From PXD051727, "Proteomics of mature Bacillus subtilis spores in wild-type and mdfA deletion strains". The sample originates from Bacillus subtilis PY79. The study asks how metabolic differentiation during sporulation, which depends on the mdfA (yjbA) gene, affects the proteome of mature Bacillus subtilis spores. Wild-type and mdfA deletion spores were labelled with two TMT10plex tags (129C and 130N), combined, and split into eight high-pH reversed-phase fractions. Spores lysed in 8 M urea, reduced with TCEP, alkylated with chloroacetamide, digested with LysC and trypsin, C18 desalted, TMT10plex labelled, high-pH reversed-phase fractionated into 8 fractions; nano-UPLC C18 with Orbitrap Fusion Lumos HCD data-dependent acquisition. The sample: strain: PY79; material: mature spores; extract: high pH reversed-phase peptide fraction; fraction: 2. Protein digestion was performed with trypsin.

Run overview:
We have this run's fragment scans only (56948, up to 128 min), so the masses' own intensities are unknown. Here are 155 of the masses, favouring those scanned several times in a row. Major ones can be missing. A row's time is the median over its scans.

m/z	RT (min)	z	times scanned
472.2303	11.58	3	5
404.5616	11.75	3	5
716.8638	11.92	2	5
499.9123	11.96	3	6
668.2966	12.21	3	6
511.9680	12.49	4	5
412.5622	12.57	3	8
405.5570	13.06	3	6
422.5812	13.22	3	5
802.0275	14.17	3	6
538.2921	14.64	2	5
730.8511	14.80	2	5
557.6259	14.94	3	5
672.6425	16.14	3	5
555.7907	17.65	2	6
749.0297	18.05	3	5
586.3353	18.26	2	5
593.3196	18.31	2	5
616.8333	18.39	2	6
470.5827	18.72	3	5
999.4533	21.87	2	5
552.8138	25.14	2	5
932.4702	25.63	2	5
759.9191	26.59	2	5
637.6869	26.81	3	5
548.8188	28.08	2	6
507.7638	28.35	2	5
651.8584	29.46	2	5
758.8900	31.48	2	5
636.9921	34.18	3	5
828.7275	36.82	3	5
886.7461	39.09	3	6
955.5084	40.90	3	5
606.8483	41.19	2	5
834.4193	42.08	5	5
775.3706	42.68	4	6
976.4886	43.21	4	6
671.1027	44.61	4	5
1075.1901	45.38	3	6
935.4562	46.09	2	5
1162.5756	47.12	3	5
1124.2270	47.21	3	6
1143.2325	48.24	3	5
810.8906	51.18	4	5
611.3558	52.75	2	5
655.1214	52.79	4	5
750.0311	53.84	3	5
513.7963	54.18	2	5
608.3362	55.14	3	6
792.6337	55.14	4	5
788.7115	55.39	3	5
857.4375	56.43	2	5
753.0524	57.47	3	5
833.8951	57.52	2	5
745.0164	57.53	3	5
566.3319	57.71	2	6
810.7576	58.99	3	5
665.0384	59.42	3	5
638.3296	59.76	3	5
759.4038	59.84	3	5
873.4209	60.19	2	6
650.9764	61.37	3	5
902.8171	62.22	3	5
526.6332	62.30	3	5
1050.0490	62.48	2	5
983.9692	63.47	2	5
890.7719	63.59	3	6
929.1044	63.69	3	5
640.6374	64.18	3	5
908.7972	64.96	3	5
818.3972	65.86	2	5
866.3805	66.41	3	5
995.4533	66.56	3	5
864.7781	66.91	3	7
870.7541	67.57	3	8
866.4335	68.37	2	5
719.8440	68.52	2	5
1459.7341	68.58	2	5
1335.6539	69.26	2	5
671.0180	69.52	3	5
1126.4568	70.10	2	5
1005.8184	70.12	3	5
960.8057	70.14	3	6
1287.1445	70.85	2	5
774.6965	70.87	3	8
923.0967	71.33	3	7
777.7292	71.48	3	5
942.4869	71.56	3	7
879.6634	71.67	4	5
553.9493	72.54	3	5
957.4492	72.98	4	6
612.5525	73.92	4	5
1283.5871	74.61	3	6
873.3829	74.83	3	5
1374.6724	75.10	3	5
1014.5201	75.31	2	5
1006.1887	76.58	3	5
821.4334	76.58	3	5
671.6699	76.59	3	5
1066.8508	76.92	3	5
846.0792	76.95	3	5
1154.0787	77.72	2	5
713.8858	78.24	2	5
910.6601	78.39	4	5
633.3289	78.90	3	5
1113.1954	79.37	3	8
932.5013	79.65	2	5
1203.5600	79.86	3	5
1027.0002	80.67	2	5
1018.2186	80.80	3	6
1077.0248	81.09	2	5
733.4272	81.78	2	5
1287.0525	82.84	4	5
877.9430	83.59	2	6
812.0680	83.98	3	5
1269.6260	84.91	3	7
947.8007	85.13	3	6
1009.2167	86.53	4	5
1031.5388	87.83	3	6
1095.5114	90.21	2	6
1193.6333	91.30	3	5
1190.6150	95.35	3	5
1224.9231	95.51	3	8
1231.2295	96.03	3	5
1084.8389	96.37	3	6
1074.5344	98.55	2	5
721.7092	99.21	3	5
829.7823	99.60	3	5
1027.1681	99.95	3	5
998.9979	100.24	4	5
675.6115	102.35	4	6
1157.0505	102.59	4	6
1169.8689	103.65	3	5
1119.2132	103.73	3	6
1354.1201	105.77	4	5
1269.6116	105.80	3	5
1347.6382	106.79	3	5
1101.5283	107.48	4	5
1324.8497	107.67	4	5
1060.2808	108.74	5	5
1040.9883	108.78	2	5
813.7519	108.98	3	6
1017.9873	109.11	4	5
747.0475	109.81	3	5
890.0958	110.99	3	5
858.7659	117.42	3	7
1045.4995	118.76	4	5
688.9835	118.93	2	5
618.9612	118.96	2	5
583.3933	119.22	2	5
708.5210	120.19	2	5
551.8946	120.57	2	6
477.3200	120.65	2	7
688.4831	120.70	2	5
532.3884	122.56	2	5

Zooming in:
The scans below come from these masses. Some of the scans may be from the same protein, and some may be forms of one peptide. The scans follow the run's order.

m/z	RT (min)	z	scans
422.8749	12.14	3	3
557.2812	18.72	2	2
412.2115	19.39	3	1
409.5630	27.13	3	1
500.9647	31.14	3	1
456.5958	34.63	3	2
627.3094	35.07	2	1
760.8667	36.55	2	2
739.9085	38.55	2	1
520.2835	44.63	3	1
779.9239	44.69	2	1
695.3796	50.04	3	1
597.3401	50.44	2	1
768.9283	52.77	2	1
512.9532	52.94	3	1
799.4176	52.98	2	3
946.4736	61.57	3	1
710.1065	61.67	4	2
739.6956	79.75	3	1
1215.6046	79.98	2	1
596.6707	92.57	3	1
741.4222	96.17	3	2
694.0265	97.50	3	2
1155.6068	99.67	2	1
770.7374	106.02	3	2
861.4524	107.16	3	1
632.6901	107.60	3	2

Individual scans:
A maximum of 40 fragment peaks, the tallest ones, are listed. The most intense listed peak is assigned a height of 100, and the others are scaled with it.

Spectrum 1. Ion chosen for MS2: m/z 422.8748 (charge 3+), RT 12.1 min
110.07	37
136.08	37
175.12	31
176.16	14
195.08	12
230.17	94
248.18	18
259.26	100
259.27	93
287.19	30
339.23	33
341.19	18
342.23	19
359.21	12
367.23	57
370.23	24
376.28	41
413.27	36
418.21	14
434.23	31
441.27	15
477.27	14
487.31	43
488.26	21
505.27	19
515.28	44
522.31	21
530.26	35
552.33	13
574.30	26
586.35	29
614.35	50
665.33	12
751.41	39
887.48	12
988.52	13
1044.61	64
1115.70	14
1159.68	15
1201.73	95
Best match: (tmt)-HM(diox)YGVNER
Confidence: highly likely, 90%
From: Small ribosomal subunit protein uS4 (rpsD, P21466)
Ion assignments:
110.07	37	immonium H
136.08	37	immonium Y
175.12	31	y1
176.16	14	?
195.08	12	?
230.17	94	cleaved tag
248.18	18	?
259.26	100	?
259.27	93	?
287.19	30	?
339.23	33	a1
341.19	18	?
342.23	19	?
359.21	12	?
367.23	57	b1
370.23	24	?
376.28	41	?
413.27	36	?
418.21	14	y3
434.23	31	?
441.27	15	?
477.27	14	?
487.31	43	?
488.26	21	?
505.27	19	?
515.28	44	?
522.31	21	?
530.26	35	b2
552.33	13	?
574.30	26	y5
586.35	29	?
614.35	50	?
665.33	12	a3
751.41	39	?
887.48	12	?
988.52	13	?
1044.61	64	?
1115.70	14	?
1159.68	15	?
1201.73	95	?

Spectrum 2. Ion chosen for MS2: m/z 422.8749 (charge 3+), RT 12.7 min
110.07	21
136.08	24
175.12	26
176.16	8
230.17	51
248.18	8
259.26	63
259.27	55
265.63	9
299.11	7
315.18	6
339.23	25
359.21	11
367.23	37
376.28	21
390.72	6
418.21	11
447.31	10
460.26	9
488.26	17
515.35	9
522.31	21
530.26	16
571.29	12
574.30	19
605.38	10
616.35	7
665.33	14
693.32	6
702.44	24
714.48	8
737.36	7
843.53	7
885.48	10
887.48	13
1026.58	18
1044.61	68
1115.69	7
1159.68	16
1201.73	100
Same precursor as scan 1. Recurring here: that scan's b1, b2, y1, y3 and y5.
Best match: (tmt)-HM(diox)YGVNER
Confidence: highly likely, 90%
From: Small ribosomal subunit protein uS4 (rpsD, P21466)
Ion assignments:
110.07	21	immonium H
136.08	24	immonium Y
175.12	26	y1
176.16	8	?
230.17	51	cleaved tag
248.18	8	?
259.26	63	?
259.27	55	?
265.63	9	b2++
299.11	7	?
315.18	6	?
339.23	25	a1
359.21	11	?
367.23	37	b1
376.28	21	?
390.72	6	?
418.21	11	y3
447.31	10	?
460.26	9	?
488.26	17	?
515.35	9	?
522.31	21	?
530.26	16	b2
571.29	12	?
574.30	19	y5
605.38	10	?
616.35	7	?
665.33	14	a3
693.32	6	b3
702.44	24	?
714.48	8	?
737.36	7	y6
843.53	7	?
885.48	10	?
887.48	13	?
1026.58	18	?
1044.61	68	?
1115.69	7	?
1159.68	16	?
1201.73	100	?

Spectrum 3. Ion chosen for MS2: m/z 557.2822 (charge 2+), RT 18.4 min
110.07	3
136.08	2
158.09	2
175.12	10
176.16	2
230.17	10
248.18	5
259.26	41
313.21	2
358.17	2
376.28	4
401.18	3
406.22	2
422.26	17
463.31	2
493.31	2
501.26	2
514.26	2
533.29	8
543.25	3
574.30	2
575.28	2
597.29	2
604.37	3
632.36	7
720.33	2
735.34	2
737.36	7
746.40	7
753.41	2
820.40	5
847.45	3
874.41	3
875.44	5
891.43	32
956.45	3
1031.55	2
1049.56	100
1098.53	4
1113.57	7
Against scan 2, this peptide measures about 153.05 Da lighter. The peaks in common include that scan's y1, y5 and y6.
Best match: (tmt)-M(ox)YGVNER
Confidence: highly likely, 85%
From: Small ribosomal subunit protein uS4 (rpsD, P21466)
Ion assignments:
110.07	3	?
136.08	2	immonium Y
158.09	2	y1-NH3
175.12	10	y1
176.16	2	?
230.17	10	cleaved tag
248.18	5	?
259.26	41	?
313.21	2	?
358.17	2	?
376.28	4	?
401.18	3	y3-NH3
406.22	2	?
422.26	17	?
463.31	2	?
493.31	2	?
501.26	2	?
514.26	2	?
533.29	8	b3-CH4SO
543.25	3	?
574.30	2	y5
575.28	2	?
597.29	2	b3
604.37	3	?
632.36	7	b4-CH4SO
720.33	2	y6-NH3
735.34	2	?
737.36	7	y6
746.40	7	b5-CH4SO
753.41	2	?
820.40	5	?
847.45	3	?
874.41	3	?
875.44	5	b6-CH4SO
891.43	32	?
956.45	3	?
1031.55	2	?
1049.56	100	?
1098.53	4	?
1113.57	7	?

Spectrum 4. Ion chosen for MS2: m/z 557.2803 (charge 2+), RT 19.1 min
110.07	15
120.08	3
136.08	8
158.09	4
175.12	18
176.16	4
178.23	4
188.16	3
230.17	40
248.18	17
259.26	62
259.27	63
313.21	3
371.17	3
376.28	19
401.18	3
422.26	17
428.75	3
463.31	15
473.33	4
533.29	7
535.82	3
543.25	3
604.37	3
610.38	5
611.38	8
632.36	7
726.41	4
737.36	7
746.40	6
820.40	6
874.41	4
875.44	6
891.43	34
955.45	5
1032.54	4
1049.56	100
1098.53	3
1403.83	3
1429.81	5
Best match: (tmt)-M(ox)YGVNER
Confidence: about even, 60%
From: Small ribosomal subunit protein uS4 (rpsD, P21466), if the peptide is right
Ion assignments:
110.07	15	?
120.08	3	?
136.08	8	immonium Y
158.09	4	y1-NH3
175.12	18	y1
176.16	4	?
178.23	4	?
188.16	3	?
230.17	40	cleaved tag
248.18	17	?
259.26	62	?
259.27	63	?
313.21	3	?
371.17	3	?
376.28	19	?
401.18	3	y3-NH3
422.26	17	?
428.75	3	?
463.31	15	?
473.33	4	?
533.29	7	b3-CH4SO
535.82	3	?
543.25	3	?
604.37	3	?
610.38	5	?
611.38	8	?
632.36	7	b4-CH4SO
726.41	4	?
737.36	7	y6
746.40	6	b5-CH4SO
820.40	6	?
874.41	4	?
875.44	6	b6-CH4SO
891.43	34	?
955.45	5	?
1032.54	4	?
1049.56	100	?
1098.53	3	?
1403.83	3	?
1429.81	5	?

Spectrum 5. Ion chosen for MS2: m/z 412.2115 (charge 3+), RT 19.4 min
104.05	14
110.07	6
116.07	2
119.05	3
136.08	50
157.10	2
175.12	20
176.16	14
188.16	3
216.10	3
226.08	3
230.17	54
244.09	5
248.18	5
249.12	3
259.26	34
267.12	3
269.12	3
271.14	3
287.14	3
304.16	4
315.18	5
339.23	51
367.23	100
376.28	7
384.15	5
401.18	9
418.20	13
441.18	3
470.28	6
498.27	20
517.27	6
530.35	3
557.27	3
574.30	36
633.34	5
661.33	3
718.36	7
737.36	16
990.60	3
Compared with scan 1, this peptide measures about 31.99 Da lighter. Shared peaks include that scan's b1, y1, y3 and y5. Moved by the same mass: that scan's b2 to 498.27.
Best match: (tmt)-HMYGVNER
Confidence: almost certain, 99%
From: Small ribosomal subunit protein uS4 (rpsD, P21466)
Ion assignments:
104.05	14	immonium M
110.07	6	immonium H
116.07	2	?
119.05	3	?
136.08	50	immonium Y
157.10	2	int GV
175.12	20	y1
176.16	14	?
188.16	3	?
216.10	3	int NE-CO
226.08	3	int NE-H2O
230.17	54	cleaved tag
244.09	5	int NE
248.18	5	?
249.12	3	?
259.26	34	?
267.12	3	?
269.12	3	?
271.14	3	int GVN
287.14	3	y2-NH3
304.16	4	y2
315.18	5	?
339.23	51	a1
367.23	100	b1
376.28	7	?
384.15	5	?
401.18	9	y3-NH3
418.20	13	y3
441.18	3	?
470.28	6	a2
498.27	20	b2
517.27	6	y4
530.35	3	?
557.27	3	y5-NH3
574.30	36	y5
633.34	5	a3
661.33	3	b3
718.36	7	b4
737.36	16	y6
990.60	3	?

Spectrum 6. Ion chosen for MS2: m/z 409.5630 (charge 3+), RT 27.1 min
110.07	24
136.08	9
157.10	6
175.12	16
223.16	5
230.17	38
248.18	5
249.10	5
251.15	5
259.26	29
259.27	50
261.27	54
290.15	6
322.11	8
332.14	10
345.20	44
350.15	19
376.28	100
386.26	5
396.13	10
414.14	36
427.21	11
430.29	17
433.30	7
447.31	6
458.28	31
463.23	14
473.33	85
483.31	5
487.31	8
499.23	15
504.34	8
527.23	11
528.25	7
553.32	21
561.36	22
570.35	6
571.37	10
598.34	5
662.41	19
Best match: (tmt)-DILQTHDR
Confidence: almost certain, 99%
From: Chemotaxis protein CheA (cheA, P29072)
Ion assignments:
110.07	24	immonium H
136.08	9	?
157.10	6	?
175.12	16	y1
223.16	5	?
230.17	38	cleaved tag
248.18	5	?
249.10	5	?
251.15	5	?
259.26	29	?
259.27	50	?
261.27	54	?
290.15	6	y2
322.11	8	?
332.14	10	?
345.20	44	b1
350.15	19	?
376.28	100	?
386.26	5	?
396.13	10	?
414.14	36	?
427.21	11	y3
430.29	17	a2
433.30	7	?
447.31	6	?
458.28	31	b2
463.23	14	?
473.33	85	?
483.31	5	?
487.31	8	?
499.23	15	?
504.34	8	?
527.23	11	?
528.25	7	y4
553.32	21	?
561.36	22	?
570.35	6	?
571.37	10	b3
598.34	5	?
662.41	19	?

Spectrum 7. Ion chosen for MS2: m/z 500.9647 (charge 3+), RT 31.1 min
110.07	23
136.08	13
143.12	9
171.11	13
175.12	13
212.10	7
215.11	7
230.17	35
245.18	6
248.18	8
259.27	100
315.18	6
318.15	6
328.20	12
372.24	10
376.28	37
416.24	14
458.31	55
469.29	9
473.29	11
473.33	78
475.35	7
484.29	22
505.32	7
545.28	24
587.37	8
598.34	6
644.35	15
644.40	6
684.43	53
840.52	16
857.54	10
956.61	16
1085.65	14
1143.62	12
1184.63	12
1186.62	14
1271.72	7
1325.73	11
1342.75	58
Best match: (tmt)-ADEVPVREK(tmt)
Confidence: almost certain, 99%
From: DNA-directed RNA polymerase subunit epsilon (rpoY, O31718)
Ion assignments:
110.07	23	?
136.08	13	?
143.12	9	?
171.11	13	?
175.12	13	?
212.10	7	?
215.11	7	?
230.17	35	cleaved tag
245.18	6	?
248.18	8	?
259.27	100	?
315.18	6	?
318.15	6	?
328.20	12	?
372.24	10	?
376.28	37	y1
416.24	14	b2
458.31	55	?
469.29	9	?
473.29	11	?
473.33	78	?
475.35	7	?
484.29	22	?
505.32	7	y2
545.28	24	b3
587.37	8	?
598.34	6	?
644.35	15	b4
644.40	6	y3-NH3
684.43	53	?
840.52	16	y5-NH3
857.54	10	y5
956.61	16	y6
1085.65	14	y7
1143.62	12	?
1184.63	12	?
1186.62	14	?
1271.72	7	?
1325.73	11	?
1342.75	58	?

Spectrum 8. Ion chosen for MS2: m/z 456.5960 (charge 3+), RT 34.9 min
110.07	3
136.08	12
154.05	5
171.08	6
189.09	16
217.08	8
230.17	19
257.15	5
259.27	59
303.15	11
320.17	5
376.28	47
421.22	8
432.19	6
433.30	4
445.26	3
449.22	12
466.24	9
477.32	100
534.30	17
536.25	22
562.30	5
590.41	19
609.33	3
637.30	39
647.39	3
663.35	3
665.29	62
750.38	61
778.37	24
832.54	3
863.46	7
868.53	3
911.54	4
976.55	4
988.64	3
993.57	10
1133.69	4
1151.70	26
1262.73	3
Best match: (tmt)-YDELIEK(tmt)
Confidence: less likely, 25%
From: PTS system mannitol-specific EIICB component (mtlA, P42956), if the peptide is right
Ion assignments:
110.07	3	?
136.08	12	immonium Y
154.05	5	?
171.08	6	?
189.09	16	?
217.08	8	?
230.17	19	cleaved tag
257.15	5	?
259.27	59	?
303.15	11	?
320.17	5	?
376.28	47	y1
421.22	8	?
432.19	6	?
433.30	4	?
445.26	3	?
449.22	12	?
466.24	9	?
477.32	100	?
534.30	17	?
536.25	22	?
562.30	5	?
590.41	19	?
609.33	3	?
637.30	39	b3
647.39	3	?
663.35	3	?
665.29	62	?
750.38	61	b4
778.37	24	?
832.54	3	?
863.46	7	b5
868.53	3	?
911.54	4	?
976.55	4	?
988.64	3	?
993.57	10	?
1133.69	4	?
1151.70	26	?
1262.73	3	?

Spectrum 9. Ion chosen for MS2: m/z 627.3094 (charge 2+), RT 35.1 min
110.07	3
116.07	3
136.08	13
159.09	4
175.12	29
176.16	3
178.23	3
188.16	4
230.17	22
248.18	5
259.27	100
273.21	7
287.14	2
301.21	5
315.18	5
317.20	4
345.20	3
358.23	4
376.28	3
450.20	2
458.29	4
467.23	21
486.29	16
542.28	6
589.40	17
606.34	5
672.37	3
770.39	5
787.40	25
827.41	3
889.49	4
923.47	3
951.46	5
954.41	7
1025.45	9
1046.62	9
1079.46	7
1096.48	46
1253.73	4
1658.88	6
Best match: (tmt)-AGQWDYER
Confidence: almost certain, 99%
From: Uncharacterized protein YlbA (ylbA, O34743)
Ion assignments:
110.07	3	?
116.07	3	?
136.08	13	immonium Y
159.09	4	immonium W
175.12	29	y1
176.16	3	?
178.23	3	?
188.16	4	?
230.17	22	cleaved tag
248.18	5	?
259.27	100	?
273.21	7	a1
287.14	2	y2-NH3
301.21	5	b1
315.18	5	?
317.20	4	?
345.20	3	?
358.23	4	b2
376.28	3	?
450.20	2	y3-NH3
458.29	4	a3
467.23	21	y3
486.29	16	b3
542.28	6	?
589.40	17	?
606.34	5	?
672.37	3	b4
770.39	5	?
787.40	25	b5
827.41	3	?
889.49	4	?
923.47	3	?
951.46	5	?
954.41	7	?
1025.45	9	?
1046.62	9	?
1079.46	7	?
1096.48	46	?
1253.73	4	?
1658.88	6	?

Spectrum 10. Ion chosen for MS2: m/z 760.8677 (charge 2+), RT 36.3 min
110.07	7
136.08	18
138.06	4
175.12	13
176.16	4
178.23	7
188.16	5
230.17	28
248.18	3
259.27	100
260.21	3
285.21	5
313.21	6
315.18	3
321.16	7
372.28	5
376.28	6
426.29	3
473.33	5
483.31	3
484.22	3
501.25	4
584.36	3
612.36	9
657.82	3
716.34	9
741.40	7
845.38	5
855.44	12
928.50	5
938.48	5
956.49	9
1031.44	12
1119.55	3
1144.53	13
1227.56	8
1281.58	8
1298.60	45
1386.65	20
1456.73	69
Best match: (tmt)-M(ox)LGEENTYYR
Confidence: almost certain, 99%
From: Uncharacterized protein YukJ (yukJ, C0SPB1)
Ion assignments:
110.07	7	?
136.08	18	immonium Y
138.06	4	?
175.12	13	y1
176.16	4	?
178.23	7	?
188.16	5	?
230.17	28	cleaved tag
248.18	3	?
259.27	100	?
260.21	3	?
285.21	5	?
313.21	6	?
315.18	3	?
321.16	7	y2-NH3
372.28	5	?
376.28	6	?
426.29	3	b2-CH4SO
473.33	5	?
483.31	3	b3-CH4SO
484.22	3	y3-NH3
501.25	4	y3
584.36	3	?
612.36	9	b4-CH4SO
657.82	3	?
716.34	9	y5
741.40	7	b5-CH4SO
845.38	5	y6
855.44	12	b6-CH4SO
928.50	5	?
938.48	5	?
956.49	9	b7-CH4SO
1031.44	12	y8
1119.55	3	b8-CH4SO
1144.53	13	y9
1227.56	8	?
1281.58	8	?
1298.60	45	?
1386.65	20	?
1456.73	69	?

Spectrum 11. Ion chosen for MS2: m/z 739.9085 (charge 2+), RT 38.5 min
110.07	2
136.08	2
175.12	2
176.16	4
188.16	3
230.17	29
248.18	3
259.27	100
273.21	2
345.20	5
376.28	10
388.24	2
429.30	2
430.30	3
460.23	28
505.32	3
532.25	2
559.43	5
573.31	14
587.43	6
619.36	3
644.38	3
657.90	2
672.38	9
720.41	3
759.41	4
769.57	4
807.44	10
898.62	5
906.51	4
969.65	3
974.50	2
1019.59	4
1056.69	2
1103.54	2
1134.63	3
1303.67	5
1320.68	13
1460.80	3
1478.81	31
Best match: (tmt)-DDLVSTNEK(tmt)
Confidence: almost certain, 99%
From: Malate dehydrogenase (mdh, P49814)
Ion assignments:
110.07	2	?
136.08	2	?
175.12	2	?
176.16	4	?
188.16	3	?
230.17	29	cleaved tag
248.18	3	?
259.27	100	?
273.21	2	?
345.20	5	b1
376.28	10	y1
388.24	2	?
429.30	2	?
430.30	3	?
460.23	28	b2
505.32	3	y2
532.25	2	?
559.43	5	?
573.31	14	b3
587.43	6	?
619.36	3	y3
644.38	3	a4
657.90	2	?
672.38	9	b4
720.41	3	y4
759.41	4	b5
769.57	4	?
807.44	10	y5
898.62	5	?
906.51	4	y6
969.65	3	?
974.50	2	b7
1019.59	4	y7
1056.69	2	?
1103.54	2	b8
1134.63	3	y8
1303.67	5	?
1320.68	13	?
1460.80	3	?
1478.81	31	prec
Likely also present: (tmt)-K(tmt)PITASQEELEENNR/3 at m/z 739.40, with y1 (175.12); y4 (532.25); b4 (898.62); b5 (969.65); b6 (1056.69)

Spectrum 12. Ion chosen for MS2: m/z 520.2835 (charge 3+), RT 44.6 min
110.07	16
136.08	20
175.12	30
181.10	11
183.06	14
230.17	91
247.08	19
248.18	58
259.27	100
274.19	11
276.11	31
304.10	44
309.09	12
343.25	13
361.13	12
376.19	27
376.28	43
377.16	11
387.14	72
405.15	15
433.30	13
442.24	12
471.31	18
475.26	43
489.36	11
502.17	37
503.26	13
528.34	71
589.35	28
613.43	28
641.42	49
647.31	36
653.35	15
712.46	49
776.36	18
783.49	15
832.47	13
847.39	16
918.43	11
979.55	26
Best match: (tmt)-IQGIAAEGDVGSGR
Confidence: almost certain, 99%
From: Uncharacterized protein YlbA (ylbA, O34743)
Ion assignments:
110.07	16	?
136.08	20	?
175.12	30	y1
181.10	11	?
183.06	14	?
230.17	91	cleaved tag
247.08	19	?
248.18	58	?
259.27	100	?
274.19	11	?
276.11	31	?
304.10	44	?
309.09	12	?
343.25	13	b1
361.13	12	?
376.19	27	y4
376.28	43	?
377.16	11	?
387.14	72	?
405.15	15	?
433.30	13	?
442.24	12	?
471.31	18	b2
475.26	43	y5
489.36	11	?
502.17	37	?
503.26	13	?
528.34	71	b3
589.35	28	?
613.43	28	a4
641.42	49	b4
647.31	36	y7
653.35	15	?
712.46	49	b5
776.36	18	y8
783.49	15	b6
832.47	13	?
847.39	16	y9
918.43	11	y10
979.55	26	?

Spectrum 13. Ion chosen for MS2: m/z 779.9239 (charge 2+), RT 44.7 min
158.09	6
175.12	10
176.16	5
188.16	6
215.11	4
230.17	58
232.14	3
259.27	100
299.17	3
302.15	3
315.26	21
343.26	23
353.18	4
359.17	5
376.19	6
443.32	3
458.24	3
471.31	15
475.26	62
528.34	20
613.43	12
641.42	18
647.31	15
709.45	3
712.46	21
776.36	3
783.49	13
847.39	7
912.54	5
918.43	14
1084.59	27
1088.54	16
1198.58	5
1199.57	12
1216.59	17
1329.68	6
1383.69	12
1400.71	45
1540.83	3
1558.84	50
The same neutral mass as scan 12, in a different charge state and at about the same time. Shared peaks include scan 12's b6, y1, y4, y5, y7, y8, y9 and y10.
Best match: (tmt)-IQGIAAEGDVGSGR
Confidence: almost certain, 99%
From: Uncharacterized protein YlbA (ylbA, O34743)
Ion assignments:
158.09	6	y1-NH3
175.12	10	y1
176.16	5	?
188.16	6	?
215.11	4	y2-NH3
230.17	58	cleaved tag
232.14	3	y2
259.27	100	?
299.17	3	int QGI
302.15	3	y3-NH3
315.26	21	a1
343.26	23	b1
353.18	4	?
359.17	5	y4-NH3
376.19	6	y4
443.32	3	a2
458.24	3	y5-NH3
471.31	15	b2
475.26	62	y5
528.34	20	b3
613.43	12	a4
641.42	18	b4
647.31	15	y7
709.45	3	?
712.46	21	b5
776.36	3	y8
783.49	13	b6
847.39	7	y9
912.54	5	b7
918.43	14	y10
1084.59	27	b9
1088.54	16	y12
1198.58	5	y13-H2O
1199.57	12	y13-NH3
1216.59	17	y13
1329.68	6	?
1383.69	12	?
1400.71	45	?
1540.83	3	?
1558.84	50	prec

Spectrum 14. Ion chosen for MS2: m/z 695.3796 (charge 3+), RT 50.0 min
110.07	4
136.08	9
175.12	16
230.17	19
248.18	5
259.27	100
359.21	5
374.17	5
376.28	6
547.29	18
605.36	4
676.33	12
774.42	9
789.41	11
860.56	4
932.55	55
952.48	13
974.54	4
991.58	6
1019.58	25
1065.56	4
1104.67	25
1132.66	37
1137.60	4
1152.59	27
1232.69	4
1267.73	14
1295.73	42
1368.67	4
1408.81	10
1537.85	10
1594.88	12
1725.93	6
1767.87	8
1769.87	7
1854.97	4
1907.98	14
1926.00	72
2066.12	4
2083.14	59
Best match: (tmt)-EK(tmt)TDSLYIEGVSER
Confidence: almost certain, 99%
From: DNA-directed RNA polymerase subunit epsilon (rpoY, O31718)
Ion assignments:
110.07	4	?
136.08	9	immonium Y
175.12	16	y1
230.17	19	cleaved tag
248.18	5	?
259.27	100	?
359.21	5	b1
374.17	5	y3-NH3
376.28	6	?
547.29	18	y5
605.36	4	?
676.33	12	y6
774.42	9	?
789.41	11	y7
860.56	4	?
932.55	55	b4
952.48	13	y8
974.54	4	?
991.58	6	a5
1019.58	25	b5
1065.56	4	y9
1104.67	25	a6
1132.66	37	b6
1137.60	4	?
1152.59	27	y10
1232.69	4	?
1267.73	14	a7
1295.73	42	b7
1368.67	4	y12
1408.81	10	b8
1537.85	10	b9
1594.88	12	b10
1725.93	6	y13
1767.87	8	?
1769.87	7	?
1854.97	4	?
1907.98	14	?
1926.00	72	?
2066.12	4	?
2083.14	59	?

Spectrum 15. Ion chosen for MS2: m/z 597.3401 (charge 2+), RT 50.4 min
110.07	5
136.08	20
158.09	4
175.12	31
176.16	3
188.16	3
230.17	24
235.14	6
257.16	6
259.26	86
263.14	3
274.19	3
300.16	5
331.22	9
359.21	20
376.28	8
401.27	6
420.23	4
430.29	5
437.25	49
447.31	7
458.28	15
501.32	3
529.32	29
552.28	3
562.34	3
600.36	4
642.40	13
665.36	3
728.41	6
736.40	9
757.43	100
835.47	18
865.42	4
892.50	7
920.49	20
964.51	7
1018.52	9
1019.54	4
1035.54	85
Best match: (tmt)-EVALDYVR
Confidence: almost certain, 99%
From: Uncharacterized protein YukJ (yukJ, C0SPB1)
Ion assignments:
110.07	5	?
136.08	20	immonium Y
158.09	4	y1-NH3
175.12	31	y1
176.16	3	?
188.16	3	?
230.17	24	cleaved tag
235.14	6	int YV-CO
257.16	6	y2-NH3
259.26	86	?
263.14	3	int YV
274.19	3	y2
300.16	5	int ALD
331.22	9	a1
359.21	20	b1
376.28	8	?
401.27	6	?
420.23	4	y3-NH3
430.29	5	a2
437.25	49	y3
447.31	7	?
458.28	15	b2
501.32	3	a3
529.32	29	b3
552.28	3	y4
562.34	3	?
600.36	4	?
642.40	13	b4
665.36	3	y5
728.41	6	?
736.40	9	y6
757.43	100	b5
835.47	18	y7
865.42	4	?
892.50	7	a6
920.49	20	b6
964.51	7	?
1018.52	9	?
1019.54	4	?
1035.54	85	?

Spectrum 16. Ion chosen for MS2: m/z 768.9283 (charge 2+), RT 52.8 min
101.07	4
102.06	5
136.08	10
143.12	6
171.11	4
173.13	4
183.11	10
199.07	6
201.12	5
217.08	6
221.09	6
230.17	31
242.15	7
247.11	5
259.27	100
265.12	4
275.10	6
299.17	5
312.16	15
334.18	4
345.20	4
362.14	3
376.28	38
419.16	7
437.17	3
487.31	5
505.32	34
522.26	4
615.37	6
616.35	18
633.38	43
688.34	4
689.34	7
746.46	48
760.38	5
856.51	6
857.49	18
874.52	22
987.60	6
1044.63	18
Best match: LSEYGLQLQEK(tmt)
Confidence: almost certain, 99%
From: Small ribosomal subunit protein uS4 (rpsD, P21466)
Ion assignments:
101.07	4	immonium Q
102.06	5	immonium E
136.08	10	immonium Y
143.12	6	int GL-CO
171.11	4	int GL
173.13	4	a2
183.11	10	b2-H2O
199.07	6	int SE-H2O
201.12	5	b2
217.08	6	int SE
221.09	6	int YG
230.17	31	cleaved tag
242.15	7	int LQ
247.11	5	?
259.27	100	?
265.12	4	?
275.10	6	?
299.17	5	int GLQ
312.16	15	b3-H2O
334.18	4	int YGL
345.20	4	?
362.14	3	?
376.28	38	y1
419.16	7	?
437.17	3	int SEYG
487.31	5	y2-H2O
505.32	34	y2
522.26	4	?
615.37	6	y3-H2O
616.35	18	y3-NH3
633.38	43	y3
688.34	4	?
689.34	7	?
746.46	48	y4
760.38	5	?
856.51	6	y5-H2O
857.49	18	y5-NH3
874.52	22	y5
987.60	6	y6
1044.63	18	y7

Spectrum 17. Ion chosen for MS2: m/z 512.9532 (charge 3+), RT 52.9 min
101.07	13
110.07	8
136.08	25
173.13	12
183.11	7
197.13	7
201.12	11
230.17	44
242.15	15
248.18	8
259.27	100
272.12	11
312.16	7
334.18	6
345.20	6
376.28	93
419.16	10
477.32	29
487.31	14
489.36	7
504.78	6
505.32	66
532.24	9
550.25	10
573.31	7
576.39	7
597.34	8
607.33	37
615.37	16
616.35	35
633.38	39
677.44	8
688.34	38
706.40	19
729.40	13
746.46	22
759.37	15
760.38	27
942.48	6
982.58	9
Same neutral mass as scan 16, in a different charge state and at about the same time. The peaks in common include scan 16's b2, y1, y2, y3 and y4.
Best match: LSEYGLQLQEK(tmt)
Confidence: almost certain, 99%
From: Small ribosomal subunit protein uS4 (rpsD, P21466)
Ion assignments:
101.07	13	immonium Q
110.07	8	?
136.08	25	immonium Y
173.13	12	a2
183.11	7	b2-H2O
197.13	7	?
201.12	11	b2
230.17	44	cleaved tag
242.15	15	int LQ
248.18	8	?
259.27	100	?
272.12	11	?
312.16	7	b3-H2O
334.18	6	int YGL
345.20	6	?
376.28	93	y1
419.16	10	?
477.32	29	?
487.31	14	y2-H2O
489.36	7	?
504.78	6	?
505.32	66	y2
532.24	9	b5-H2O
550.25	10	b5
573.31	7	?
576.39	7	?
597.34	8	?
607.33	37	?
615.37	16	y3-H2O
616.35	35	y3-NH3
633.38	39	y3
677.44	8	?
688.34	38	?
706.40	19	?
729.40	13	?
746.46	22	y4
759.37	15	?
760.38	27	?
942.48	6	?
982.58	9	?

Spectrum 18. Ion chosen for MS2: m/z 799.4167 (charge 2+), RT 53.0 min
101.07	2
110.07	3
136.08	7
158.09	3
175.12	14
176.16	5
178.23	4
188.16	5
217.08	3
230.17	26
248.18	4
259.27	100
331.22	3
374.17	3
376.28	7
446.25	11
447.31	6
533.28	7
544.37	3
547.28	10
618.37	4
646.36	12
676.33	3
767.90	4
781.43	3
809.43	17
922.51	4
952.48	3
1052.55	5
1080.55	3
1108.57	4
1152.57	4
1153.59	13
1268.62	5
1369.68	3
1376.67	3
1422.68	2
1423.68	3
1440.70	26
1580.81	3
Compared with scan 14, this peptide measures about 486.30 Da lighter. Recurring here: scan 14's y1, y5, y6 and y8. Shifted by that mass: that scan's b4 to 446.25 (b2 here), b5 to 533.28 (b3 here), b6 to 646.36 (b4 here), b7 to 809.43 (b5 here), b8 to 922.51 (b6 here).
Best match: (tmt)-TDSLYIEGVSER
Confidence: almost certain, 99%
From: DNA-directed RNA polymerase subunit epsilon (rpoY, O31718)
Ion assignments:
101.07	2	?
110.07	3	?
136.08	7	immonium Y
158.09	3	y1-NH3
175.12	14	y1
176.16	5	?
178.23	4	?
188.16	5	?
217.08	3	?
230.17	26	cleaved tag
248.18	4	?
259.27	100	?
331.22	3	b1
374.17	3	y3-NH3
376.28	7	?
446.25	11	b2
447.31	6	?
533.28	7	b3
544.37	3	?
547.28	10	y5
618.37	4	a4
646.36	12	b4
676.33	3	y6
767.90	4	?
781.43	3	a5
809.43	17	b5
922.51	4	b6
952.48	3	y8
1052.55	5	?
1080.55	3	?
1108.57	4	b8
1152.57	4	?
1153.59	13	?
1268.62	5	?
1369.68	3	?
1376.67	3	?
1422.68	2	?
1423.68	3	?
1440.70	26	?
1580.81	3	?

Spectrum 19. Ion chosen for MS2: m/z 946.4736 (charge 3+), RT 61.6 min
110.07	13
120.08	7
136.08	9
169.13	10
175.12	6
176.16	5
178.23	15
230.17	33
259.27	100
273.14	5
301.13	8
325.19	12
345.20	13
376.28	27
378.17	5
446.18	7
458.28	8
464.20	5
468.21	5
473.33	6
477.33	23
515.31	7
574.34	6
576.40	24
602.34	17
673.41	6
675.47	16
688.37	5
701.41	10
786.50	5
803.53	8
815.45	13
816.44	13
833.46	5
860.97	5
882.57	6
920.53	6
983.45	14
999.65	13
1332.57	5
Best match: HYYPHGVEYGETEEFPVQVVTK(tmt)
Confidence: almost certain, 99%
From: Uncharacterized protein YlbA (ylbA, O34743)
Ion assignments:
110.07	13	immonium H
120.08	7	immonium F
136.08	9	immonium Y
169.13	10	?
175.12	6	?
176.16	5	?
178.23	15	?
230.17	33	cleaved tag
259.27	100	?
273.14	5	a2
301.13	8	b2
325.19	12	int PVQ
345.20	13	?
376.28	27	y1
378.17	5	b6++
446.18	7	b3-H2O
458.28	8	?
464.20	5	b3
468.21	5	?
473.33	6	?
477.33	23	y2
515.31	7	?
574.34	6	?
576.40	24	y3
602.34	17	?
673.41	6	?
675.47	16	y4
688.37	5	?
701.41	10	?
786.50	5	y5-NH3
803.53	8	y5
815.45	13	?
816.44	13	?
833.46	5	?
860.97	5	?
882.57	6	?
920.53	6	?
983.45	14	b8
999.65	13	y7
1332.57	5	b11

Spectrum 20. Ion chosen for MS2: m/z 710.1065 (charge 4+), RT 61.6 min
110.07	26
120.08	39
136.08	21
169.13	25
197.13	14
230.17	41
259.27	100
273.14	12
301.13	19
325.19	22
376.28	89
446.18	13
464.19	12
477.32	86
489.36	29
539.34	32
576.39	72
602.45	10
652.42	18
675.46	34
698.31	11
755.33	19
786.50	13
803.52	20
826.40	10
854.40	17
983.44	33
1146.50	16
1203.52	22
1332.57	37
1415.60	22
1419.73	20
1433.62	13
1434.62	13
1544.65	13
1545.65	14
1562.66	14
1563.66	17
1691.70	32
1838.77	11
Same neutral mass as scan 19, at another charge and at about the same time. The peaks in common include scan 19's b3, b8, b11, y1, y2, y3, y4 and y5.
Best match: HYYPHGVEYGETEEFPVQVVTK(tmt)
Confidence: almost certain, 99%
From: Uncharacterized protein YlbA (ylbA, O34743)
Ion assignments:
110.07	26	immonium H
120.08	39	immonium F
136.08	21	immonium Y
169.13	25	int PV-CO
197.13	14	int PV
230.17	41	cleaved tag
259.27	100	?
273.14	12	a2
301.13	19	b2
325.19	22	int PVQ
376.28	89	y1
446.18	13	b3-H2O
464.19	12	b3
477.32	86	y2
489.36	29	?
539.34	32	?
576.39	72	y3
602.45	10	?
652.42	18	?
675.46	34	y4
698.31	11	b5
755.33	19	b6
786.50	13	y5-NH3
803.52	20	y5
826.40	10	a7
854.40	17	b7
983.44	33	b8
1146.50	16	b9
1203.52	22	b10
1332.57	37	b11
1415.60	22	b12-H2O
1419.73	20	?
1433.62	13	b12
1434.62	13	b12 isotope
1544.65	13	b13-H2O
1545.65	14	b13-H2O isotope
1562.66	14	b13
1563.66	17	b13 isotope
1691.70	32	b14
1838.77	11	b15

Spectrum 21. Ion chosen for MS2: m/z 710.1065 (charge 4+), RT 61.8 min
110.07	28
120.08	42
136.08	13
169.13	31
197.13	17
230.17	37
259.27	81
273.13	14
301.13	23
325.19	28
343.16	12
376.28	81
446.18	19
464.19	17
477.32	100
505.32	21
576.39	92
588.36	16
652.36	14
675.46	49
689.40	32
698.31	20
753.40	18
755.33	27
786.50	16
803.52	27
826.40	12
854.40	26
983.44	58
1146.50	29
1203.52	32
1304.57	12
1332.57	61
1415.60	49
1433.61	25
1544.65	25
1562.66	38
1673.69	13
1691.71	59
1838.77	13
The same precursor as scan 20 and at about the same time. Shared peaks include scan 20's b13, b14, b15, y1, y2, y3, y4 and y5.
Best match: HYYPHGVEYGETEEFPVQVVTK(tmt)
Confidence: almost certain, 99%
From: Uncharacterized protein YlbA (ylbA, O34743)
Ion assignments:
110.07	28	immonium H
120.08	42	immonium F
136.08	13	immonium Y
169.13	31	int PV-CO
197.13	17	int PV
230.17	37	cleaved tag
259.27	81	?
273.13	14	a2
301.13	23	b2
325.19	28	int PVQ
343.16	12	?
376.28	81	y1
446.18	19	b3-H2O
464.19	17	b3
477.32	100	y2
505.32	21	?
576.39	92	y3
588.36	16	?
652.36	14	?
675.46	49	y4
689.40	32	?
698.31	20	b5
753.40	18	?
755.33	27	b6
786.50	16	y5-NH3
803.52	27	y5
826.40	12	a7
854.40	26	b7
983.44	58	b8
1146.50	29	b9
1203.52	32	b10
1304.57	12	a11
1332.57	61	b11
1415.60	49	b12-H2O
1433.61	25	b12
1544.65	25	b13-H2O
1562.66	38	b13
1673.69	13	b14-H2O
1691.71	59	b14
1838.77	13	b15

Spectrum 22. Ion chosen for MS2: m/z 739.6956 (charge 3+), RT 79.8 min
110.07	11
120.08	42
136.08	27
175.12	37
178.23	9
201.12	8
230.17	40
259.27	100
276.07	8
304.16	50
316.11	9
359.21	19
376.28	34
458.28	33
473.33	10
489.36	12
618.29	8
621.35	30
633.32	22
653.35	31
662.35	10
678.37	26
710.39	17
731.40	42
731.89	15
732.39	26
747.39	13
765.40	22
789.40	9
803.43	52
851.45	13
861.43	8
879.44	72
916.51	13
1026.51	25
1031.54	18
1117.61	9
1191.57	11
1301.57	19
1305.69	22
Best match: (tmt)-EVYGSNFC(cam)DIAVTLDER
Confidence: almost certain, 99%
From: N-acetyl-gamma-glutamyl-phosphate reductase (argC, P23715)
Ion assignments:
110.07	11	?
120.08	42	immonium F
136.08	27	immonium Y
175.12	37	y1
178.23	9	?
201.12	8	int VT
230.17	40	cleaved tag
259.27	100	?
276.07	8	int C(cam)D
304.16	50	y2
316.11	9	?
359.21	19	b1
376.28	34	?
458.28	33	b2
473.33	10	?
489.36	12	?
618.29	8	?
621.35	30	b3
633.32	22	y5
653.35	31	?
662.35	10	?
678.37	26	b4
710.39	17	?
731.40	42	?
731.89	15	?
732.39	26	y6
747.39	13	b5-H2O
765.40	22	b5
789.40	9	?
803.43	52	y7
851.45	13	a6
861.43	8	b6-H2O
879.44	72	b6
916.51	13	y8
1026.51	25	b7
1031.54	18	y9
1117.61	9	?
1191.57	11	y10
1301.57	19	b9
1305.69	22	?

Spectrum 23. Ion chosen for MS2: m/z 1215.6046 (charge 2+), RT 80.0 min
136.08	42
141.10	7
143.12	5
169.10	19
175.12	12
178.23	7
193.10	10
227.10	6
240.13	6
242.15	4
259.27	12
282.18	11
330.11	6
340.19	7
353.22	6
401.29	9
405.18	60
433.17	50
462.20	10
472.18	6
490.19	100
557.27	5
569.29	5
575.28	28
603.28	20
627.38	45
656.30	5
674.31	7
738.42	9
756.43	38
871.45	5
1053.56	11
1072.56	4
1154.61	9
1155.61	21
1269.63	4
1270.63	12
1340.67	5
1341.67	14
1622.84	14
Best match: unassigned

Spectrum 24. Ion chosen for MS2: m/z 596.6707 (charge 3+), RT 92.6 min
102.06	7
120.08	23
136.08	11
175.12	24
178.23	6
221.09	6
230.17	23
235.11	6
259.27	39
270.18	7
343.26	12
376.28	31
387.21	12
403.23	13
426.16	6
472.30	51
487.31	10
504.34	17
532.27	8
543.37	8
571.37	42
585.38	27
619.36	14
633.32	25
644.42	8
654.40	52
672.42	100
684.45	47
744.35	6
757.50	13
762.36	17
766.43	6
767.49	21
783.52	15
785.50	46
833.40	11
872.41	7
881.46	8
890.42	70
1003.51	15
Best match: (tmt)-IELSIIGAETELDR
Confidence: almost certain, 99%
From: Chemotaxis protein CheA (cheA, P29072)
Ion assignments:
102.06	7	immonium E
120.08	23	?
136.08	11	?
175.12	24	y1
178.23	6	?
221.09	6	?
230.17	23	cleaved tag
235.11	6	?
259.27	39	?
270.18	7	?
343.26	12	b1
376.28	31	?
387.21	12	?
403.23	13	y3
426.16	6	?
472.30	51	b2
487.31	10	?
504.34	17	?
532.27	8	y4
543.37	8	?
571.37	42	?
585.38	27	b3
619.36	14	?
633.32	25	y5
644.42	8	a4
654.40	52	b4-H2O
672.42	100	b4
684.45	47	?
744.35	6	y6-H2O
757.50	13	a5
762.36	17	y6
766.43	6	?
767.49	21	b5-H2O
783.52	15	?
785.50	46	b5
833.40	11	y7
872.41	7	y8-H2O
881.46	8	?
890.42	70	y8
1003.51	15	y9

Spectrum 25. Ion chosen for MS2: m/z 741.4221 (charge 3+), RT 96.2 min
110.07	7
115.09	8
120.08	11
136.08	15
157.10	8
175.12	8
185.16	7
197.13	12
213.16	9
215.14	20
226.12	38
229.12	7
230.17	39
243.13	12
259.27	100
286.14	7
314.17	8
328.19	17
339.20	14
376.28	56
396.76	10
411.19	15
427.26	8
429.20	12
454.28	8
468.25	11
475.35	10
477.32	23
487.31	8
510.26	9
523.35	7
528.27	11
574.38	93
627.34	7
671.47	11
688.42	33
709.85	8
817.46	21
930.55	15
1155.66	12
Best match: ELADVVLVDIPQLENPTK(tmt)
Confidence: almost certain, 99%
From: Malate dehydrogenase (mdh, P49814)
Ion assignments:
110.07	7	?
115.09	8	?
120.08	11	?
136.08	15	?
157.10	8	?
175.12	8	?
185.16	7	int VL-CO
197.13	12	?
213.16	9	int VL
215.14	20	a2
226.12	38	int PQ
229.12	7	int DI
230.17	39	cleaved tag
243.13	12	b2
259.27	100	?
286.14	7	int ADV
314.17	8	b3
328.19	17	int LVD
339.20	14	int IPQ
376.28	56	y1
396.76	10	?
411.19	15	b4-H2O
427.26	8	int DVVL
429.20	12	b4
454.28	8	?
468.25	11	int PQLE
475.35	10	?
477.32	23	y2
487.31	8	?
510.26	9	b5-H2O
523.35	7	?
528.27	11	b5
574.38	93	y3
627.34	7	b6
671.47	11	?
688.42	33	y4
709.85	8	?
817.46	21	y5
930.55	15	y6
1155.66	12	y8

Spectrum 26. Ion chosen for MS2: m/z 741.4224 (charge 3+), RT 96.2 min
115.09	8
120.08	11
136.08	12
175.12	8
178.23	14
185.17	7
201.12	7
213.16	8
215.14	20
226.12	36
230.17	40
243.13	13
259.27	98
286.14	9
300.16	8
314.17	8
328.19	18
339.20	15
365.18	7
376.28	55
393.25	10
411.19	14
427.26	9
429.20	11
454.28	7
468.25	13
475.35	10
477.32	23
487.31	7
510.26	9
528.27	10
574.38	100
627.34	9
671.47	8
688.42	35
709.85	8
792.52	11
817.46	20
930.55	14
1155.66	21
The same precursor as scan 25 and at about the same time. Shared peaks include scan 25's b6, y1, y2, y3, y4, y5, y6 and y8.
Best match: ELADVVLVDIPQLENPTK(tmt)
Confidence: almost certain, 99%
From: Malate dehydrogenase (mdh, P49814)
Ion assignments:
115.09	8	?
120.08	11	?
136.08	12	?
175.12	8	?
178.23	14	?
185.17	7	int VL-CO
201.12	7	?
213.16	8	int VL
215.14	20	a2
226.12	36	int PQ
230.17	40	cleaved tag
243.13	13	b2
259.27	98	?
286.14	9	int ADV
300.16	8	int LAD
314.17	8	b3
328.19	18	int LVD
339.20	15	int IPQ
365.18	7	?
376.28	55	y1
393.25	10	?
411.19	14	b4-H2O
427.26	9	int DVVL
429.20	11	b4
454.28	7	?
468.25	13	int PQLE
475.35	10	?
477.32	23	y2
487.31	7	?
510.26	9	b5-H2O
528.27	10	b5
574.38	100	y3
627.34	9	b6
671.47	8	?
688.42	35	y4
709.85	8	?
792.52	11	?
817.46	20	y5
930.55	14	y6
1155.66	21	y8

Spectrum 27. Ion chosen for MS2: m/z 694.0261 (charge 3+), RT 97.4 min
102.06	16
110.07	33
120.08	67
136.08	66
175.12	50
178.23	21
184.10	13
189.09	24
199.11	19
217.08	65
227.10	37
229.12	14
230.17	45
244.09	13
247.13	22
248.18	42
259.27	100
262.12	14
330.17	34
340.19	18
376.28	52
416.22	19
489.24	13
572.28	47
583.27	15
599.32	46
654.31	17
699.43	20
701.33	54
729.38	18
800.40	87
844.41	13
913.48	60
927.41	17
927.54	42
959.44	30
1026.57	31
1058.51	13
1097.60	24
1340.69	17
Best match: SELAPEINEALIVEFYSR
Confidence: almost certain, 99%
From: Small ribosomal subunit protein uS4 (rpsD, P21466)
Ion assignments:
102.06	16	immonium E
110.07	33	?
120.08	67	immonium F
136.08	66	immonium Y
175.12	50	y1
178.23	21	?
184.10	13	?
189.09	24	a2
199.11	19	int PE-CO
217.08	65	b2
227.10	37	int PE
229.12	14	int VE
230.17	45	?
244.09	13	int NE
247.13	22	?
248.18	42	?
259.27	100	?
262.12	14	?
330.17	34	b3
340.19	18	int PEI
376.28	52	?
416.22	19	?
489.24	13	?
572.28	47	y4
583.27	15	int PEINE
599.32	46	?
654.31	17	int PEINEA
699.43	20	?
701.33	54	y5
729.38	18	?
800.40	87	y6
844.41	13	?
913.48	60	y7
927.41	17	?
927.54	42	?
959.44	30	?
1026.57	31	y8
1058.51	13	?
1097.60	24	y9
1340.69	17	y11

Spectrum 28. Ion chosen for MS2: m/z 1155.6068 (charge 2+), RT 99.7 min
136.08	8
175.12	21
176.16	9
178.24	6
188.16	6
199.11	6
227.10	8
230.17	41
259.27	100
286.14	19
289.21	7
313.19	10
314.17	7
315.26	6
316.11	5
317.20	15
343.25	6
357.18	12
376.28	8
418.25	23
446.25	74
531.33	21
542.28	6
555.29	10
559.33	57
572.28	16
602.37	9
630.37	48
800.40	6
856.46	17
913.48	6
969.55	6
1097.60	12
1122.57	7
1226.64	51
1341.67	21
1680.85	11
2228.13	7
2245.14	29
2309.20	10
Relative to scan 27, the neutral mass is about 230.14 Da heavier. Recurring here: scan 27's y1, y4, y6, y7 and y9.
Best match: (tmt)-SELAPEIN(deam)EALIVEFYSR
Confidence: almost certain, 99%
From: Small ribosomal subunit protein uS4 (rpsD, P21466)
Ion assignments:
136.08	8	immonium Y
175.12	21	y1
176.16	9	?
178.24	6	?
188.16	6	?
199.11	6	int PE-CO
227.10	8	int PE
230.17	41	cleaved tag
259.27	100	?
286.14	19	?
289.21	7	a1
313.19	10	?
314.17	7	int ELA
315.26	6	?
316.11	5	int N(deam)EA
317.20	15	b1
343.25	6	?
357.18	12	?
376.28	8	?
418.25	23	a2
446.25	74	b2
531.33	21	a3
542.28	6	?
555.29	10	?
559.33	57	b3
572.28	16	y4
602.37	9	a4
630.37	48	b4
800.40	6	y6
856.46	17	b6
913.48	6	y7
969.55	6	b7
1097.60	12	y9
1122.57	7	?
1226.64	51	y10
1341.67	21	y11
1680.85	11	y14
2228.13	7	?
2245.14	29	?
2309.20	10	?

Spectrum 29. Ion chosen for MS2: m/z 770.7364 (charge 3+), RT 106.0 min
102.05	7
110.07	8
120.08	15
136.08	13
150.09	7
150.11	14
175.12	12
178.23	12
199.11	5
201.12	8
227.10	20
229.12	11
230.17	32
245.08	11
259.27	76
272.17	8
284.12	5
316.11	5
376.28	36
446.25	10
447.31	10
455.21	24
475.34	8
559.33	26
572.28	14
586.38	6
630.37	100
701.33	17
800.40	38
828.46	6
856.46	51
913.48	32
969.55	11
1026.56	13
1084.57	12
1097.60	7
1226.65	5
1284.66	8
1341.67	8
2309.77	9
Same neutral mass as scan 28, at another charge, but 6 min later. Recurring here: that scan's b7, y1, y4, y6, y7, y9, y10 and y11.
Best match: (tmt)-SELAPEIN(deam)EALIVEFYSR
Confidence: almost certain, 99%
From: Small ribosomal subunit protein uS4 (rpsD, P21466)
Ion assignments:
102.05	7	immonium E
110.07	8	?
120.08	15	immonium F
136.08	13	immonium Y
150.09	7	?
150.11	14	?
175.12	12	y1
178.23	12	?
199.11	5	int PE-CO
201.12	8	int IN(deam)-CO
227.10	20	int PE
229.12	11	int IN(deam)
230.17	32	cleaved tag
245.08	11	int N(deam)E
259.27	76	?
272.17	8	?
284.12	5	?
316.11	5	int N(deam)EA
376.28	36	?
446.25	10	b2
447.31	10	?
455.21	24	int PEIN(deam)
475.34	8	?
559.33	26	b3
572.28	14	y4
586.38	6	?
630.37	100	b4
701.33	17	y5
800.40	38	y6
828.46	6	a6
856.46	51	b6
913.48	32	y7
969.55	11	b7
1026.56	13	y8
1084.57	12	b8
1097.60	7	y9
1226.65	5	y10
1284.66	8	b10
1341.67	8	y11
2309.77	9	?

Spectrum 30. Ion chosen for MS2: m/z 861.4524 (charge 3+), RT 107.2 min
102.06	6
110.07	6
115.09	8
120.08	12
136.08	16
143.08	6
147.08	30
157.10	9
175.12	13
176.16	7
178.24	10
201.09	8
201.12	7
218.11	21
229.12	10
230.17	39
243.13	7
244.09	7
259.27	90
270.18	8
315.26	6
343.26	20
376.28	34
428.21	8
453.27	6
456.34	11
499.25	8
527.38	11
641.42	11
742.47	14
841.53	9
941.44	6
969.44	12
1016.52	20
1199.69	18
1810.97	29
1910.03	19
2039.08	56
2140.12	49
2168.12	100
Best match: (tmt)-LLANTVIEDYRYEVEEVVAQ
Confidence: highly likely, 90%
From: Phosphoribosylformylglycinamidine synthase subunit PurS (purS, P12049)
Ion assignments:
102.06	6	immonium E
110.07	6	?
115.09	8	?
120.08	12	?
136.08	16	immonium Y
143.08	6	?
147.08	30	y1
157.10	9	?
175.12	13	?
176.16	7	?
178.24	10	?
201.09	8	y2-NH3
201.12	7	?
218.11	21	y2
229.12	10	?
230.17	39	cleaved tag
243.13	7	?
244.09	7	?
259.27	90	?
270.18	8	int VVA
315.26	6	a1
343.26	20	b1
376.28	34	?
428.21	8	?
453.27	6	?
456.34	11	b2
499.25	8	?
527.38	11	b3
641.42	11	b4
742.47	14	b5
841.53	9	b6
941.44	6	?
969.44	12	?
1016.52	20	?
1199.69	18	?
1810.97	29	?
1910.03	19	?
2039.08	56	?
2140.12	49	?
2168.12	100	?

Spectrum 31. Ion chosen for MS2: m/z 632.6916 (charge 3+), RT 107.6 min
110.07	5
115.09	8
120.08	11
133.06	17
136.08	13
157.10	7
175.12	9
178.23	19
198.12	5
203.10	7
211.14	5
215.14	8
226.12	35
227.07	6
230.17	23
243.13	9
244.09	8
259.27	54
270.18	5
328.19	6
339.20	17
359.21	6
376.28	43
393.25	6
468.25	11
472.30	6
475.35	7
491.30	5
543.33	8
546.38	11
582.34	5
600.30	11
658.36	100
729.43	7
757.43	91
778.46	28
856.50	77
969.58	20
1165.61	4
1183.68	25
Best match: (tmt)-ELADVVLVDIPQLEN
Confidence: almost certain, 99%
From: Malate dehydrogenase (mdh, P49814)
Ion assignments:
110.07	5	?
115.09	8	?
120.08	11	?
133.06	17	y1
136.08	13	?
157.10	7	?
175.12	9	?
178.23	19	?
198.12	5	int PQ-CO
203.10	7	?
211.14	5	int IP
215.14	8	int LE-CO
226.12	35	int PQ
227.07	6	?
230.17	23	cleaved tag
243.13	9	int LE
244.09	8	y2-H2O
259.27	54	?
270.18	5	?
328.19	6	int LVD
339.20	17	int IPQ
359.21	6	b1
376.28	43	?
393.25	6	?
468.25	11	int PQLE
472.30	6	b2
475.35	7	?
491.30	5	?
543.33	8	b3
546.38	11	?
582.34	5	?
600.30	11	y5
658.36	100	b4
729.43	7	a5
757.43	91	b5
778.46	28	?
856.50	77	b6
969.58	20	b7
1165.61	4	?
1183.68	25	b9

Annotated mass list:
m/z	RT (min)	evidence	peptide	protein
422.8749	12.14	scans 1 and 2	(tmt)-HM(diox)YGVNER	rpsD
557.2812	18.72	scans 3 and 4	(tmt)-M(ox)YGVNER	rpsD
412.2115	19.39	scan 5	(tmt)-HMYGVNER	rpsD
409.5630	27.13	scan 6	(tmt)-DILQTHDR	cheA
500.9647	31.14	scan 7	(tmt)-ADEVPVREK(tmt)	rpoY
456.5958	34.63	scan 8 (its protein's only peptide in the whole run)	(tmt)-YDELIEK(tmt) (only a guess)	mtlA, if the peptide is right (rests on one peptide)
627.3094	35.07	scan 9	(tmt)-AGQWDYER	ylbA
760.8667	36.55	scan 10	(tmt)-M(ox)LGEENTYYR	yukJ
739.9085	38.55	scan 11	(tmt)-DDLVSTNEK(tmt)	mdh
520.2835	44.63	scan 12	(tmt)-IQGIAAEGDVGSGR	ylbA
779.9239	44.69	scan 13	(tmt)-IQGIAAEGDVGSGR	ylbA
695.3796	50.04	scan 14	(tmt)-EK(tmt)TDSLYIEGVSER	rpoY
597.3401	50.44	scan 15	(tmt)-EVALDYVR	yukJ
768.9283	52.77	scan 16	LSEYGLQLQEK(tmt)	rpsD
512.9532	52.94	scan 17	LSEYGLQLQEK(tmt)	rpsD
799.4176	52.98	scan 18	(tmt)-TDSLYIEGVSER	rpoY
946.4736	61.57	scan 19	HYYPHGVEYGETEEFPVQVVTK(tmt)	ylbA
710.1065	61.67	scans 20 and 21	HYYPHGVEYGETEEFPVQVVTK(tmt)	ylbA
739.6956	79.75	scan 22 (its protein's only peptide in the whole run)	(tmt)-EVYGSNFC(cam)DIAVTLDER	argC (rests on one peptide)
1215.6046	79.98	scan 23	unknown	-
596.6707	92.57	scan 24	(tmt)-IELSIIGAETELDR	cheA
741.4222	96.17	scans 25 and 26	ELADVVLVDIPQLENPTK(tmt)	mdh
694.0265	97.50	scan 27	SELAPEINEALIVEFYSR	rpsD
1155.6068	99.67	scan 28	(tmt)-SELAPEIN(deam)EALIVEFYSR	rpsD
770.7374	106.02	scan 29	(tmt)-SELAPEIN(deam)EALIVEFYSR	rpsD
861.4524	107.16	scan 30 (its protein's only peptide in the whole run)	(tmt)-LLANTVIEDYRYEVEEVVAQ	purS (rests on one peptide)
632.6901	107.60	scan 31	(tmt)-ELADVVLVDIPQLEN	mdh

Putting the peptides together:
- Scans 1, 2, 3, 5, 16, 17, 27, 28 and 29: 4 peptides of Small ribosomal subunit protein uS4 (rpsD, P21466). These scans cover residues 44-54, 59-66 and 183-200 of its 200 residues. Scan 4 may belong here too.
- Scans 6 and 24: 2 peptides of Chemotaxis protein CheA (cheA, P29072). These scans cover residues 379-392 and 572-579 of its 672 residues.
- Scans 7, 14 and 18: 3 peptides of DNA-directed RNA polymerase subunit epsilon (rpoY, O31718). These scans cover residues 11-31 of its 69 residues.
- Scans 9, 12, 13, 19, 20 and 21: 3 peptides of Uncharacterized protein YlbA (ylbA, O34743). These scans cover residues 31-38, 56-69 and 82-103 of its 120 residues.
- Scans 10 and 15: 2 peptides of Uncharacterized protein YukJ (yukJ, C0SPB1). These scans cover residues 31-40 and 86-93 of its 225 residues.
- Scans 11, 25, 26 and 31: 3 peptides of Malate dehydrogenase (mdh, P49814). These scans cover residues 28-45 and 94-102 of its 312 residues.